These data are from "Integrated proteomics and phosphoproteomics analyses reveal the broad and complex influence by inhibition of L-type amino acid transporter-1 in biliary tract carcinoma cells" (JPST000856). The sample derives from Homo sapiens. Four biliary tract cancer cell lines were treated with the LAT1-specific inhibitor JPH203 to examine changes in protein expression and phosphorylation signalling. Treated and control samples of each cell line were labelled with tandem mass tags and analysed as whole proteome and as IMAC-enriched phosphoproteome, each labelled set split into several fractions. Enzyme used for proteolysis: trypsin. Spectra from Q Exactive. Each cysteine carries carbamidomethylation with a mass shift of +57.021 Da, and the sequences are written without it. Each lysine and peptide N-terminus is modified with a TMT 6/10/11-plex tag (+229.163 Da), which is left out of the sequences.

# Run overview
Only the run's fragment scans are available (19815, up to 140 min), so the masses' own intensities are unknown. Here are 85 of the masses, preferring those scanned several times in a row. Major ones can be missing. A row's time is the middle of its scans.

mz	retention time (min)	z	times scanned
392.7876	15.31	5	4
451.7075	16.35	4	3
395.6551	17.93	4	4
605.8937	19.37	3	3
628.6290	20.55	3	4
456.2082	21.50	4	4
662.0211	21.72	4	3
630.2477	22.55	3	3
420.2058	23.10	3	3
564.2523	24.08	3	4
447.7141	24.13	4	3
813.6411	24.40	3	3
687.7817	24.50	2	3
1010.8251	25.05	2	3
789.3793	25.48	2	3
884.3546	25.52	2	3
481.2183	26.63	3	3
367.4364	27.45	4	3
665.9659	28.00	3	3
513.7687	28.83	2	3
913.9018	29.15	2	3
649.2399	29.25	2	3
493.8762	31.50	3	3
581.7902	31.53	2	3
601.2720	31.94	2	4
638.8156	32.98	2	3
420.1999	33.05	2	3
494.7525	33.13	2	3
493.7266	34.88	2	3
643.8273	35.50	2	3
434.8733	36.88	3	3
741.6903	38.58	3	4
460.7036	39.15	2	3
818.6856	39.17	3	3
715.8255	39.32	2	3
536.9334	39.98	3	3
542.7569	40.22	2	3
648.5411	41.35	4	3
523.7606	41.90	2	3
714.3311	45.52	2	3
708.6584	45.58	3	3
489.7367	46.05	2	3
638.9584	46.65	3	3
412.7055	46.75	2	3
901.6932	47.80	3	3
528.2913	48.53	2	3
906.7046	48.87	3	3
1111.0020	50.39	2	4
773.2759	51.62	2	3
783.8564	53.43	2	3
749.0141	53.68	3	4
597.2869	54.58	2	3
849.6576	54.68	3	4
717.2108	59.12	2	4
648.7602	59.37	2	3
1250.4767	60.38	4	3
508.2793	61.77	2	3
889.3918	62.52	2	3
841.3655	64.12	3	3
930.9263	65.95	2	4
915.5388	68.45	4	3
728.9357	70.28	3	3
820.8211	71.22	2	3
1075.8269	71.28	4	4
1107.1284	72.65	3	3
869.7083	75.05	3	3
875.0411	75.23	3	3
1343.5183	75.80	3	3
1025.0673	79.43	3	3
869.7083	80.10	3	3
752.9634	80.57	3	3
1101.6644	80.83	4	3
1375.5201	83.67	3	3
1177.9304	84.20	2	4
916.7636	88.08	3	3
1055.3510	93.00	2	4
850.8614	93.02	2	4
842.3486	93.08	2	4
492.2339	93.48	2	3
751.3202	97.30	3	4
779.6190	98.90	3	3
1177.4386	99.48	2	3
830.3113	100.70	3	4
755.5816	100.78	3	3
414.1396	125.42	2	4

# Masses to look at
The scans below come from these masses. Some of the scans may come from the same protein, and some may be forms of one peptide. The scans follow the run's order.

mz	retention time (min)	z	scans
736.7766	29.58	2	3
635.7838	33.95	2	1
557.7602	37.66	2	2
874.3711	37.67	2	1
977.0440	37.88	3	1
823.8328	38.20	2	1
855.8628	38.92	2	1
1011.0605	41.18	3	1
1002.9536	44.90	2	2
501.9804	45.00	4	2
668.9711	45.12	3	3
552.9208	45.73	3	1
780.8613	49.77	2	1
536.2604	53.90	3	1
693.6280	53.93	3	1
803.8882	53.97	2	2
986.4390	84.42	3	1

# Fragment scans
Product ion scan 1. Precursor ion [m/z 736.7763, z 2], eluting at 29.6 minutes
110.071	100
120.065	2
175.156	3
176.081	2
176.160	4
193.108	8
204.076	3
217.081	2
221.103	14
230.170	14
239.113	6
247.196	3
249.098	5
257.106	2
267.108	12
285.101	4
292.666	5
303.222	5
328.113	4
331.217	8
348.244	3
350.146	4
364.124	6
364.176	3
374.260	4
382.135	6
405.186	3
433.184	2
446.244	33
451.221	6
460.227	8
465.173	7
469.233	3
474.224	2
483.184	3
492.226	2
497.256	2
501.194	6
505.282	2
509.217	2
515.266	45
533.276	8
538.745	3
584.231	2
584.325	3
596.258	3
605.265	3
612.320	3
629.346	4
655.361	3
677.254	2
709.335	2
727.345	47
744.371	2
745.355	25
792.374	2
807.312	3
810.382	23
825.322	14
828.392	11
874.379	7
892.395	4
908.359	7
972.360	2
Candidate sequences:
#1 TDS[Phospho]PDM[Oxidation]HEDT, 99%
Identified fragments: 110.071 (immonium H) | 727.345 (b5-H3PO4) | 515.266 (b3-H3PO4) | 446.244 (b2) | 230.170 (intact tag) | 825.322 (b5) | 267.108 (int(HE)) | 331.217 (b1) | 465.173 (y8-H3PO4++) | 874.379 (b6-H3PO4) | 908.359 (b6-CH4SO) | 382.135 (y6++) | 501.194 (y4) | 239.113 (int(HE-CO)) | 249.098 (int(HE-H2O)) | 303.222 (a1) | 285.101 (int(M[Oxidation]H)) | 612.320 (b4-H3PO4) | 807.312 (b5-H2O) | 483.184 (y4-H2O) | 257.106 (int(M[Oxidation]H-CO)) | 120.065 (y1) | 584.231 (y5-CH4SO) | 677.254 (b9++) | 972.360 (b6) | 217.081 (y2-H2O)

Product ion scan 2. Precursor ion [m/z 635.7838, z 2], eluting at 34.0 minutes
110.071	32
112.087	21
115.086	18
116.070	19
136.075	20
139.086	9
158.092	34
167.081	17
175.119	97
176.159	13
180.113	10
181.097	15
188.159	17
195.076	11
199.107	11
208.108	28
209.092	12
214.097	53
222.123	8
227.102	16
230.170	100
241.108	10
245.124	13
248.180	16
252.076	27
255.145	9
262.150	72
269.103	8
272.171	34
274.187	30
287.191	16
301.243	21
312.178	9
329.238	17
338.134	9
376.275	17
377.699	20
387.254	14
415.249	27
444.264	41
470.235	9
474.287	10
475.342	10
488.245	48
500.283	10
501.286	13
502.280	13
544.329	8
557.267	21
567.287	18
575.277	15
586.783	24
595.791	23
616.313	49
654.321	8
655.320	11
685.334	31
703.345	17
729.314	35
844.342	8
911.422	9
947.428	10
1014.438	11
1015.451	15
Candidate sequences:
#1 VDGDS[Phospho]PESR, 90%
Identified fragments: 230.170 (intact tag) | 175.119 (y1) | 262.150 (y2) | 616.313 (b4) | 488.245 (y4) | 444.264 (b2) | 729.314 (y7-H3PO4) | 158.092 (y1-NH3) | 685.334 (b5-H3PO4) | 301.243 (a1) | 112.087 (immonium R-NH3) | 557.267 (y5-H3PO4) | 329.238 (b1) | 501.286 (b3) | 245.124 (y2-NH3) | 470.235 (y4-H2O) | 911.422 (b7-H3PO4) | 844.342 (y8-H3PO4)

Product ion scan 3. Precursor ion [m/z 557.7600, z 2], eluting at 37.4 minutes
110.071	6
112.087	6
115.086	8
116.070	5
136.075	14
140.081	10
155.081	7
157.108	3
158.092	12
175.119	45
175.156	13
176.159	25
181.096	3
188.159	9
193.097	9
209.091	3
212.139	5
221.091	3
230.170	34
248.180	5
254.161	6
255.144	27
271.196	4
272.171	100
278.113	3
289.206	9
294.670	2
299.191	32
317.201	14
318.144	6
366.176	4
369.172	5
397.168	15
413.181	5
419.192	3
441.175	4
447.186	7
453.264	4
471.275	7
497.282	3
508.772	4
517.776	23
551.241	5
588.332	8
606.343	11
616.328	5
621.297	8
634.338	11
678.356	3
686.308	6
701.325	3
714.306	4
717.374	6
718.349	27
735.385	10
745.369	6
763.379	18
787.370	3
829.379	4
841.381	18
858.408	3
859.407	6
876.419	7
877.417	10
Candidate sequences:
#1 S[Phospho]PGYEPR, 99%
Identified fragments: 272.171 (y2) | 175.119 (y1) | 230.170 (intact tag) | 255.144 (y2-NH3) | 718.349 (y6) | 397.168 (b1) | 136.075 (immonium Y) | 158.092 (y1-NH3) | 193.097 (int(GY-CO)) | 621.297 (y5) | 447.186 (int(PGYE)) | 155.081 (int(PG)) | 318.144 (int(PGY)) | 254.161 (y2-H2O) | 686.308 (a4) | 112.087 (immonium R-NH3) | 745.369 (b5-H3PO4) | 369.172 (a1) | 551.241 (b3) | 616.328 (b4-H3PO4) | 508.772 (precursor-H3PO4++) | 453.264 (b3-H3PO4) | 714.306 (b4) | 221.091 (int(GY)) | 157.108 (y1-H2O) | 701.325 (y6-NH3)

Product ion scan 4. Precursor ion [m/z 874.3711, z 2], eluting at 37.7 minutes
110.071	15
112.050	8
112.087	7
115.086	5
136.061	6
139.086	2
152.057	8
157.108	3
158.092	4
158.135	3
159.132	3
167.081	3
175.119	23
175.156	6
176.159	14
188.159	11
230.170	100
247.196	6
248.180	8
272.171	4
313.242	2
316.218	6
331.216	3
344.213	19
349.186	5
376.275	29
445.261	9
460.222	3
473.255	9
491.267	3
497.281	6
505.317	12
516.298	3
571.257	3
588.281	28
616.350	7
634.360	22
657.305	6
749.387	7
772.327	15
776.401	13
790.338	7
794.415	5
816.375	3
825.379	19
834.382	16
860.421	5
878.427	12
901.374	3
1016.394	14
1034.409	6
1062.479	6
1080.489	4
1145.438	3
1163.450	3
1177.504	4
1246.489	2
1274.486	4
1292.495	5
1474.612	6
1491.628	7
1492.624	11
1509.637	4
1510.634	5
Candidate sequences:
#1 NEDS[Phospho]DEDEEK, 99%
Identified fragments: 230.170 (intact tag) | 376.275 (y1) | 588.281 (b3) | 634.360 (y3) | 344.213 (b1) | 825.379 (precursor-H3PO4++) | 772.327 (b5-H3PO4) | 1016.394 (b7-H3PO4) | 505.317 (y2) | 878.427 (y5) | 473.255 (b2) | 445.261 (a2) | 616.350 (y3-H2O) | 749.387 (y4) | 1062.479 (y7-H3PO4) | 316.218 (a1) | 657.305 (b4-H3PO4) | 860.421 (y5-H2O) | 1274.486 (b9-H3PO4) | 1177.504 (y8-H3PO4) | 901.374 (b6-H3PO4) | 1145.438 (b8-H3PO4) | 571.257 (b3-NH3)

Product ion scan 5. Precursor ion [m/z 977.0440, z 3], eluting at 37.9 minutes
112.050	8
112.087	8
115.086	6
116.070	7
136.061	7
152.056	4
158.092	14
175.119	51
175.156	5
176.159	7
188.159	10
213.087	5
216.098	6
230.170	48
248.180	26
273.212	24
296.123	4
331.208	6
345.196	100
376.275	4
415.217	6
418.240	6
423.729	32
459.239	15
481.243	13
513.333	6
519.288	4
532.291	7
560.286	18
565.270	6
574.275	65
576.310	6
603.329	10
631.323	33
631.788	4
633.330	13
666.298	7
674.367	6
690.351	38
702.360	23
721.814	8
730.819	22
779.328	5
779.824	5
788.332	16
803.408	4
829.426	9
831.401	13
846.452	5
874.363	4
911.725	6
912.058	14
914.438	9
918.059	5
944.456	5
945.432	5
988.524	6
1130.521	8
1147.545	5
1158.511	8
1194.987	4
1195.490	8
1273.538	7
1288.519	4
Candidate sequences:
#1 N[Deamidated]NT[Phospho]AAETEDDES[Phospho]DGEDRGGGTSGVR, 85%
#2 something else, 15%
Identified fragments: 345.196 (b1) | 574.275 (y12++) | 175.119 (y1) | 230.170 (intact tag) | 690.351 (y8) | 423.729 (y9++) | 730.819 (y15-H3PO4++) | 788.332 (y16-H3PO4++) | 459.239 (b2) | 158.092 (y1-NH3) | 481.243 (y10++) | 633.330 (y7) | 829.426 (y9-NH3) | 914.438 (b7-H3PO4) | 112.087 (immonium R-NH3) | 1158.511 (b9-H3PO4) | 1130.521 (y12-NH3) | 1273.538 (b10-H3PO4) | 666.298 (y14-H3PO4++) | 216.098 (int(GGT)) | 331.208 (y3) | 565.270 (y12-H2O++) | 418.240 (y4) | 576.310 (y6) | 415.217 (y9-NH3++) | 846.452 (y9) | 944.456 (y10-NH3) | 1147.545 (y12) | 631.788 (y13++) | 519.288 (y5)

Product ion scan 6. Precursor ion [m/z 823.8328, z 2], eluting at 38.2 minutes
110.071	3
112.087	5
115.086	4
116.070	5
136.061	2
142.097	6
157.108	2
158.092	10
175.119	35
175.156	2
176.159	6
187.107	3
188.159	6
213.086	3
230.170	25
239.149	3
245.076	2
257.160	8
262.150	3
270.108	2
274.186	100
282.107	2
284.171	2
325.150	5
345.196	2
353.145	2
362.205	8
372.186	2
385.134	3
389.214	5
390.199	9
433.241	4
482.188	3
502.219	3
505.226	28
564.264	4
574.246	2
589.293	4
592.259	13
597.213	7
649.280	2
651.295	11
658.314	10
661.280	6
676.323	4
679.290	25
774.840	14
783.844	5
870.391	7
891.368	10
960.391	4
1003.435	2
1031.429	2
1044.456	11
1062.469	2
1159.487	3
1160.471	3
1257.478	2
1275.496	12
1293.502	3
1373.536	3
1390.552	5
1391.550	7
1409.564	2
Candidate sequences:
#1 CDSSPDS[Phospho]AEDVR, 99%
Identified fragments: 274.186 (y2) | 175.119 (y1) | 505.226 (b2) | 230.170 (intact tag) | 679.290 (b4) | 774.840 (precursor-H3PO4++) | 592.259 (b3) | 1275.496 (b10-H3PO4) | 651.295 (a4) | 1044.456 (y10-H3PO4) | 158.092 (y1-NH3) | 891.368 (b6) | 658.314 (y6-H3PO4) | 390.199 (b1) | 362.205 (a1) | 257.160 (y2-NH3) | 870.391 (y8-H3PO4) | 661.280 (b4-H2O) | 389.214 (y3) | 112.087 (immonium R-NH3) | 564.264 (a3) | 589.293 (y5) | 960.391 (b7-H3PO4) | 1160.471 (b9-H3PO4) | 1159.487 (y11-H3PO4) | 213.086 (int(PD)) | 574.246 (b3-H2O) | 157.108 (y1-H2O) | 372.186 (y3-NH3) | 245.076 (int(ED)) | 1031.429 (b8-H3PO4)

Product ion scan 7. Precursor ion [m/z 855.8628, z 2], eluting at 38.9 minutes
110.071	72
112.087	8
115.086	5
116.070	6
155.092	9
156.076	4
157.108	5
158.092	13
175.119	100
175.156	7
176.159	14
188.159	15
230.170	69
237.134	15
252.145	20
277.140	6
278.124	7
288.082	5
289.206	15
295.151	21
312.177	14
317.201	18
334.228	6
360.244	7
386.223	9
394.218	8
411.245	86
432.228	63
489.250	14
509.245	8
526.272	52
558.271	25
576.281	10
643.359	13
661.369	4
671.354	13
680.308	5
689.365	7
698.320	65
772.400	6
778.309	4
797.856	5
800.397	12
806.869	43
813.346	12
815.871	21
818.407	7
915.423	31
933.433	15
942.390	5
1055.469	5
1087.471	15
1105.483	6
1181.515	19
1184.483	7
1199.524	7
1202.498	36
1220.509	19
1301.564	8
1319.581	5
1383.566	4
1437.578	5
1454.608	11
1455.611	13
Candidate sequences:
#1 SDGS[Phospho]LEDGDDVHR, 99%
Identified fragments: 175.119 (y1) | 411.245 (y3) | 110.071 (immonium H) | 230.170 (intact tag) | 698.320 (y6) | 432.228 (b2) | 526.272 (y4) | 806.869 (precursor-H3PO4++) | 1202.498 (b10-H3PO4) | 915.423 (b7-H3PO4) | 558.271 (b4-H3PO4) | 295.151 (y2-NH3) | 1181.515 (y11-H3PO4) | 317.201 (b1) | 237.134 (int(VH)) | 289.206 (a1) | 1087.471 (b9-H3PO4) | 489.250 (b3) | 312.177 (y2) | 158.092 (y1-NH3) | 671.354 (b5-H3PO4) | 800.397 (b6-H3PO4) | 813.346 (y7) | 394.218 (y3-NH3) | 112.087 (immonium R-NH3) | 1301.564 (b11-H3PO4) | 509.245 (y4-NH3) | 1055.469 (y9) | 157.108 (y1-H2O) | 288.082 (int(DGD)) | 680.308 (y6-H2O) | 942.390 (y8)

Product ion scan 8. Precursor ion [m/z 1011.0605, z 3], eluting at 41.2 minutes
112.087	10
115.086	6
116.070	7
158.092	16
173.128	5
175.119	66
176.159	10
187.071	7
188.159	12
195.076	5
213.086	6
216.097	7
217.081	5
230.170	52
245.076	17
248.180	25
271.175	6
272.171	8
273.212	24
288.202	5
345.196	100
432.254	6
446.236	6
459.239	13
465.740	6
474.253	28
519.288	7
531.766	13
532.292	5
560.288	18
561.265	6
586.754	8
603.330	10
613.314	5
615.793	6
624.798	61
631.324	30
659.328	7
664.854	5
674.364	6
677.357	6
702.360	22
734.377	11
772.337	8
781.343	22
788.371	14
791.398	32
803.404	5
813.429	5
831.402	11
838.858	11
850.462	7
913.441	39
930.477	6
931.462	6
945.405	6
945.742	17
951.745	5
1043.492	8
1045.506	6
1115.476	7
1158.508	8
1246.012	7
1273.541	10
Candidate sequences:
#1 N[Deamidated]NT[Phospho]AAET[Phospho]EDDESDGEDRGGGTSGSLR selected as M+1, 85%
#2 something else, 15%
Identified fragments: 345.196 (b1) | 175.119 (y1) | 624.798 (y13++) | 230.170 (intact tag) | 791.398 (y9) | 474.253 (y10++) | 781.343 (y16-H2O++) | 245.076 (int(ED)) | 158.092 (y1-NH3) | 459.239 (b2) | 531.766 (y11++) | 734.377 (y8) | 838.858 (y17-H2O++) | 112.087 (immonium R-NH3) | 519.288 (y5) | 216.097 (int(GGT)) | 187.071 (int(GE)) | 1045.506 (y11-NH3) | 930.477 (y10-NH3) | 465.740 (y10-NH3++) | 271.175 (y2-NH3) | 432.254 (y4) | 615.793 (y13-H2O++) | 677.357 (y7) | 613.314 (b4-H3PO4) | 217.081 (int(ES)) | 288.202 (y2)

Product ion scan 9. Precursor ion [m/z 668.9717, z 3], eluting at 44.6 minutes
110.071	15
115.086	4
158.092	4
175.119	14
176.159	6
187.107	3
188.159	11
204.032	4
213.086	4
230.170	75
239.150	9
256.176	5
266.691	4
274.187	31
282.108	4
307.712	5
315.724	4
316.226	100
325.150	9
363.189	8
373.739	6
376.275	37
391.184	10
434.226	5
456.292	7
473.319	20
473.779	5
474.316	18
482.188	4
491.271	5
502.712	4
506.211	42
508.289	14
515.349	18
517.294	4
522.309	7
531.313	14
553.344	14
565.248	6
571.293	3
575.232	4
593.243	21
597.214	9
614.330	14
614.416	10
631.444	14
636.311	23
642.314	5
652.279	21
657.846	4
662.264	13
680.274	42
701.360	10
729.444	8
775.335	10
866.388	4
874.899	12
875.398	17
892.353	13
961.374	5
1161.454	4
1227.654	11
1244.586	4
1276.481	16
Candidate sequences:
#1 CDSSPDS[Phospho]AEDVRK selected as M+1, 75%
#2 something else, 25%
Identified fragments: 316.226 (y3++) | 230.170 (intact tag) | 376.275 (y1) | 515.349 (y2-NH3) | 508.289 (y7-H3PO4++) | 631.444 (y3) | 614.330 (y9-H3PO4++) | 1227.654 (y9-H3PO4) | 701.360 (y11-H3PO4++) | 614.416 (y3-NH3) | 729.444 (y4-NH3) | 373.739 (y4++) | 473.779 (y6++) | 307.712 (y3-NH3++) | 657.846 (y10-H3PO4++) | 266.691 (y2++)

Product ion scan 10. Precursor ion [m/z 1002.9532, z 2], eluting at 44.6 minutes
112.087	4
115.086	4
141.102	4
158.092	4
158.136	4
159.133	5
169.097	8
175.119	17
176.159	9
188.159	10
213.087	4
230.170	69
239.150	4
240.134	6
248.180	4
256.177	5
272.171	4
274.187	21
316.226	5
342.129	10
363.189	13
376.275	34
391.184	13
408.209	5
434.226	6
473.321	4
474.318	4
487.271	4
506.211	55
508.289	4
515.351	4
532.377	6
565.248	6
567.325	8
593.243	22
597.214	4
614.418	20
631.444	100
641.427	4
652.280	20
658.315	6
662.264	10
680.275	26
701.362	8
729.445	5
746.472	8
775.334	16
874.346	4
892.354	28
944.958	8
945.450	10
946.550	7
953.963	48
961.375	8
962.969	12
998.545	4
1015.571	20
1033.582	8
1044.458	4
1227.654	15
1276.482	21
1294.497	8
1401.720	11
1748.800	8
Candidate sequences:
#1 CDSSPDS[Phospho]AEDVRK selected as M+1, 90%
Identified fragments: 631.444 (y3) | 230.170 (intact tag) | 376.275 (y1) | 614.418 (y3-NH3) | 1015.571 (y7-H3PO4) | 1227.654 (y9-H3PO4) | 1401.720 (y11-H3PO4) | 746.472 (y4) | 701.362 (y11-H3PO4++) | 946.550 (y6) | 532.377 (y2) | 729.445 (y4-NH3) | 112.087 (immonium R-NH3) | 508.289 (y7-H3PO4++) | 515.351 (y2-NH3)

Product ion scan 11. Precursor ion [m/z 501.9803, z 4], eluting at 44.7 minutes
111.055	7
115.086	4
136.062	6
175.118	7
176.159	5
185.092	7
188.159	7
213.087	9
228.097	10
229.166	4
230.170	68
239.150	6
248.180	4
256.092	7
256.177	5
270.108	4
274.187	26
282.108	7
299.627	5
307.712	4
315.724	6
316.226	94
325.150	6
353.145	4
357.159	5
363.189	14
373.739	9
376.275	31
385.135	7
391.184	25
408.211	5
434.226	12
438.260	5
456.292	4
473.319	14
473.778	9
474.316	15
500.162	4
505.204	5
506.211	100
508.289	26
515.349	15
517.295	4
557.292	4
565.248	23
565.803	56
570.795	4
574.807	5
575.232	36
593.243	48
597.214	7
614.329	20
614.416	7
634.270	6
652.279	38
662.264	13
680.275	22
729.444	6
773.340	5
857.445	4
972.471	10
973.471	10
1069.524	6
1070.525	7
Candidate sequences:
#1 CDSSPDS[Phospho]AEDVRK selected as M+1, 75%
#2 something else, 25%
Identified fragments: 316.226 (y3++) | 230.170 (intact tag) | 565.803 (y8-H3PO4++) | 376.275 (y1) | 508.289 (y7-H3PO4++) | 614.329 (y9-H3PO4++) | 515.349 (y2-NH3) | 473.778 (y6++) | 373.739 (y4++) | 614.416 (y3-NH3) | 729.444 (y4-NH3) | 438.260 (y5++) | 307.712 (y3-NH3++)

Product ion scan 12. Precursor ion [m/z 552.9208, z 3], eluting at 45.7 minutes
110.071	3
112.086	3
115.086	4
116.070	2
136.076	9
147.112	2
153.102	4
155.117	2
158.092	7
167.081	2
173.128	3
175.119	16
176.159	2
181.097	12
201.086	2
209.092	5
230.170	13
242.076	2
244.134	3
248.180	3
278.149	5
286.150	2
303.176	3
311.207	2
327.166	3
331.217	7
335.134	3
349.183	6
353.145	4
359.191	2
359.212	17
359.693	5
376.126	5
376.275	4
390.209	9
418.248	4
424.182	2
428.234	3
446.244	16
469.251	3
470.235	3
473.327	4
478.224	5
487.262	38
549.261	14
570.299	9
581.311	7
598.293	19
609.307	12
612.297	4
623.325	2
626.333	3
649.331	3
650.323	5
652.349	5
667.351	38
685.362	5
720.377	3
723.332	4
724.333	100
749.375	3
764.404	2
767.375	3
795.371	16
Candidate sequences:
#1 ESYDAPPT[Phospho]PSGAR, 99%
Identified fragments: 724.333 (b4) | 667.351 (y7-H3PO4) | 487.262 (y5) | 359.212 (b1) | 175.119 (y1) | 446.244 (b2) | 795.371 (b5) | 230.170 (intact tag) | 609.307 (b3) | 390.209 (y4) | 570.299 (y6-H3PO4) | 136.076 (immonium Y) | 158.092 (y1-NH3) | 331.217 (a1) | 581.311 (a3) | 376.126 (int(PPT[Phospho])) | 418.248 (a2) | 767.375 (a5) | 470.235 (y5-NH3) | 244.134 (y5++) | 469.251 (y5-H2O) | 428.234 (b2-H2O) | 303.176 (y3) | 112.086 (immonium R-NH3) | 286.150 (y3-NH3) | 764.404 (y8-H3PO4)

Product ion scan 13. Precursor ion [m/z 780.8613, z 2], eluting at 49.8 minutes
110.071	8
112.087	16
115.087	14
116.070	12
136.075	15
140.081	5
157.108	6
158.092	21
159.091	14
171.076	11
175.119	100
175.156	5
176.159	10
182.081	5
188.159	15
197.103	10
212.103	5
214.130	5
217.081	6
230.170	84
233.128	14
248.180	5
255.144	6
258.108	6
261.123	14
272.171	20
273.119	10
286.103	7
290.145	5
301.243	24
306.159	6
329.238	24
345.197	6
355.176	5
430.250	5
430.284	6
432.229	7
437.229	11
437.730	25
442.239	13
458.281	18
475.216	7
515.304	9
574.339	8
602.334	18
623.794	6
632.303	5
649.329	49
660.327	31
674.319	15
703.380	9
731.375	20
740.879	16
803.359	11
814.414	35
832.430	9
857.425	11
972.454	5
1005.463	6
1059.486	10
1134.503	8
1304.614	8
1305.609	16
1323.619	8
Candidate sequences:
#1 VEGSET[Phospho]PYVDR, 99%
Identified fragments: 175.119 (y1) | 230.170 (intact tag) | 649.329 (y5) | 814.414 (b6-H3PO4) | 329.238 (b1) | 301.243 (a1) | 158.092 (y1-NH3) | 731.375 (b5) | 458.281 (b2) | 602.334 (b4) | 112.087 (immonium R-NH3) | 136.075 (immonium Y) | 233.128 (int(PY-CO)) | 261.123 (int(PY)) | 273.119 (y2-NH3) | 703.380 (a5) | 515.304 (b3) | 1134.503 (y10-H3PO4) | 574.339 (a4) | 475.216 (int(PYVD)) | 430.284 (a2) | 217.081 (int(SE)) | 157.108 (y1-H2O) | 1005.463 (y9-H3PO4) | 632.303 (y5-NH3) | 290.145 (y2)

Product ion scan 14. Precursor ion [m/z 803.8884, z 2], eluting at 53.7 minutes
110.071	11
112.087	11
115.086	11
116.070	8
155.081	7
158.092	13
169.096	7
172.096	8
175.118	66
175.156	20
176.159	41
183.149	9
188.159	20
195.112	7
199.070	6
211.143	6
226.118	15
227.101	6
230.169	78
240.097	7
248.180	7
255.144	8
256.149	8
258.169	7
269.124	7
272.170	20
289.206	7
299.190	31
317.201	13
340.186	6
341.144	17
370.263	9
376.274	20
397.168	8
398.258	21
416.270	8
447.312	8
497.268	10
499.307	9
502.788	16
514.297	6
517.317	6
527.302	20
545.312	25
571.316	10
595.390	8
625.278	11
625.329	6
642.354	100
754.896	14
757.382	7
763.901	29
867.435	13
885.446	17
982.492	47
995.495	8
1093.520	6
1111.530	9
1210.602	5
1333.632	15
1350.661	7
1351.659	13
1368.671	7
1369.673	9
Candidate sequences:
#1 S[Phospho]VEPQDAGPLER, 99%
Identified fragments: 642.354 (y6) | 230.169 (intact tag) | 175.118 (y1) | 982.492 (y9) | 398.258 (b2-H3PO4) | 527.302 (b3-H3PO4) | 341.144 (int(PQD)) | 885.446 (y8) | 226.118 (int(PQ)) | 754.896 (precursor-H3PO4++) | 158.092 (y1-NH3) | 867.435 (b6-H3PO4) | 112.087 (immonium R-NH3) | 625.278 (b3) | 497.268 (y4-NH3) | 571.316 (y5) | 183.149 (int(PL-CO)) | 1111.530 (y10) | 397.168 (b1) | 995.495 (b8-H3PO4) | 155.081 (int(GP)) | 757.382 (y7) | 625.329 (y6-NH3) | 514.297 (y4) | 211.143 (int(PL)) | 1093.520 (y10-H2O) | 340.186 (int(PLE)) | 227.101 (int(EP)) | 1210.602 (y11)

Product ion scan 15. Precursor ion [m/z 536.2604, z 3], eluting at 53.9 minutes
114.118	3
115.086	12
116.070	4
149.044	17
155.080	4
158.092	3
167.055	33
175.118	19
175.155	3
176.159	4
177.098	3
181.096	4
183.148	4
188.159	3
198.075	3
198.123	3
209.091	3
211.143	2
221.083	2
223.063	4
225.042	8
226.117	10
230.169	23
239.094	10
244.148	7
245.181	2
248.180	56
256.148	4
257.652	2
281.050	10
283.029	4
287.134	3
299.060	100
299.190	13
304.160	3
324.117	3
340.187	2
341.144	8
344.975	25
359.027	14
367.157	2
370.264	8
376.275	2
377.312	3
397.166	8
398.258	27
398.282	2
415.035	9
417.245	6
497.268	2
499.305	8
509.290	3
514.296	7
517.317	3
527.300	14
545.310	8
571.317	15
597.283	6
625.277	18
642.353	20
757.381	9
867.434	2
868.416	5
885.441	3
Same neutral mass as scan 14, at another charge and at about the same time. Shared peaks include that scan's b1, b3, y1, y4, y5, y6, y7 and y8.
Candidate sequences:
#1 S[Phospho]VEPQDAGPLER, 99%
Identified fragments: 398.258 (b2-H3PO4) | 230.169 (intact tag) | 642.353 (y6) | 175.118 (y1) | 625.277 (b3) | 571.317 (y5) | 527.300 (b3-H3PO4) | 226.117 (int(AGP)) | 757.381 (y7) | 397.166 (b1) | 341.144 (int(PQD)) | 514.296 (y4) | 597.283 (a3) | 417.245 (y3) | 868.416 (y8-NH3) | 158.092 (y1-NH3) | 304.160 (y2) | 287.134 (y2-NH3) | 885.441 (y8) | 497.268 (y4-NH3) | 867.434 (b6-H3PO4) | 257.652 (y4++) | 340.187 (int(PLE))

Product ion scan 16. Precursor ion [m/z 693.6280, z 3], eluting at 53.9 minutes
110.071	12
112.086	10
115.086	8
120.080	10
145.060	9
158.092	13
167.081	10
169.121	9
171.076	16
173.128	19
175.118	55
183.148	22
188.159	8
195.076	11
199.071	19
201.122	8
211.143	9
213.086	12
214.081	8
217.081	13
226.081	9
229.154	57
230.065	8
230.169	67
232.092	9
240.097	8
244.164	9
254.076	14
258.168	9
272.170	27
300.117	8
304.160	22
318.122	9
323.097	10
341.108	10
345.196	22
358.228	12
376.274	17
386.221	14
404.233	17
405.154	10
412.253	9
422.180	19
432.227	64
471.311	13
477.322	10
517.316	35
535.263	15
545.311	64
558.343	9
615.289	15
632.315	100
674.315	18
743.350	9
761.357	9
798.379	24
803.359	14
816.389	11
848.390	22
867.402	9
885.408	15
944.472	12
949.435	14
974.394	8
Candidate sequences:
#1 DSISS[Phospho]DSETSEPLSCR, 50%
#2 DSIS[Phospho]SDSETSEPLSCR, 35%
#3 DSISSDS[Phospho]ETSEPLSCR, 15%
These differ only in where the modification sits.
Identified fragments (first sequence): 632.315 (y5) | 230.169 (intact tag) | 545.311 (b3) | 432.227 (b2) | 175.118 (y1) | 517.316 (a3) | 848.390 (y7) | 183.148 (int(PL-CO)) | 345.196 (b1) | 199.071 (int(SE-H2O)) | 422.180 (y3) | 173.128 (int(SI-CO)) | 404.233 (a2) | 535.263 (y4) | 615.289 (y5-NH3) | 949.435 (y8) | 158.092 (y1-NH3) | 217.081 (int(SE)) | 816.389 (b6-H3PO4) | 405.154 (y3-NH3) | 112.086 (immonium R-NH3) | 318.122 (y2-NH3) | 761.357 (y6) | 211.143 (int(PL)) | 743.350 (y6-H2O) | 201.122 (int(SI))

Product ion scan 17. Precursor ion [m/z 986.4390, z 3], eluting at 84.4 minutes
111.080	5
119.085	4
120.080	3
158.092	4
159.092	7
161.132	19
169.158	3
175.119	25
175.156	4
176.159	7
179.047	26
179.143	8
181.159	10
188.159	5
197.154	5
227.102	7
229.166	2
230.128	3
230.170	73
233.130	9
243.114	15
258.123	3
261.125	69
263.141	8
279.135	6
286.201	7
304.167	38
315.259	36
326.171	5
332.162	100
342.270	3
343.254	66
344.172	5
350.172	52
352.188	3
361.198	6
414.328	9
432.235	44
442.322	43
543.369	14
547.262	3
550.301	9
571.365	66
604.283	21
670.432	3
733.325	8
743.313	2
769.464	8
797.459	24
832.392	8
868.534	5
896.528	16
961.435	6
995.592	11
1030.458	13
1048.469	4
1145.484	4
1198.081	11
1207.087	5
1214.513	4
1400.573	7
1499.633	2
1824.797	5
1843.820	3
Candidate sequences: not identified

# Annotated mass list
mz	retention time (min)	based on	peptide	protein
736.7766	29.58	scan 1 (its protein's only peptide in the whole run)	TDS[Phospho]PDM[Oxidation]HEDT	DDA1 (rests on one peptide)
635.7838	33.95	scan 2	VDGDS[Phospho]PESR	ITGB4
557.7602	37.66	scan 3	S[Phospho]PGYEPR	ZNF768
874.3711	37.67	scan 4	NEDS[Phospho]DEDEEK	CSTF3
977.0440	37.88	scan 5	N[Deamidated]NT[Phospho]AAETEDDES[Phospho]DGEDRGGGTSGVR	a variant or close relative of NIPBL
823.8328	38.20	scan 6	CDSSPDS[Phospho]AEDVR	AHSG of Bos taurus, a contaminant
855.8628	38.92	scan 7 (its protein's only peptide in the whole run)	SDGS[Phospho]LEDGDDVHR	SERINC1 (rests on one peptide)
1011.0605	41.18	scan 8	N[Deamidated]NT[Phospho]AAET[Phospho]EDDESDGEDRGGGTSGSLR selected as M+1	NIPBL
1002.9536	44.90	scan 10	CDSSPDS[Phospho]AEDVRK selected as M+1	AHSG of Bos taurus, a contaminant
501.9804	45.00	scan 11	CDSSPDS[Phospho]AEDVRK selected as M+1 (uncertain)	AHSG of Bos taurus, a contaminant, if the peptide is right
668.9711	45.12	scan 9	CDSSPDS[Phospho]AEDVRK selected as M+1 (uncertain)	AHSG of Bos taurus, a contaminant, if the peptide is right
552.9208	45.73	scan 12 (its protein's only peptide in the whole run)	ESYDAPPT[Phospho]PSGAR	WRNIP1 (rests on one peptide)
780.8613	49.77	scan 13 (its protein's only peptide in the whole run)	VEGSET[Phospho]PYVDR	ESS2 (rests on one peptide)
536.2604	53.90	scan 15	S[Phospho]VEPQDAGPLER	OGFR
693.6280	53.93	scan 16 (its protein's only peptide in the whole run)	DSISS[Phospho]DSETSEPLSCR (site uncertain)	KDM4A (rests on one peptide)
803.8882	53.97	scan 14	S[Phospho]VEPQDAGPLER	OGFR
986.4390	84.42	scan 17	unassigned	-

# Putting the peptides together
- Scans 5 and 8: 2 peptides of Nipped-B-like protein (NIPBL, Q6KC79) or of its close relatives.
- Scans 6 and 10: 2 peptides of Alpha-2-HS-glycoprotein (AHSG, P12763, Bos taurus), a common contaminant. These scans cover residues 132-144 of its 359 residues. Scans 9 and 11 may belong here too.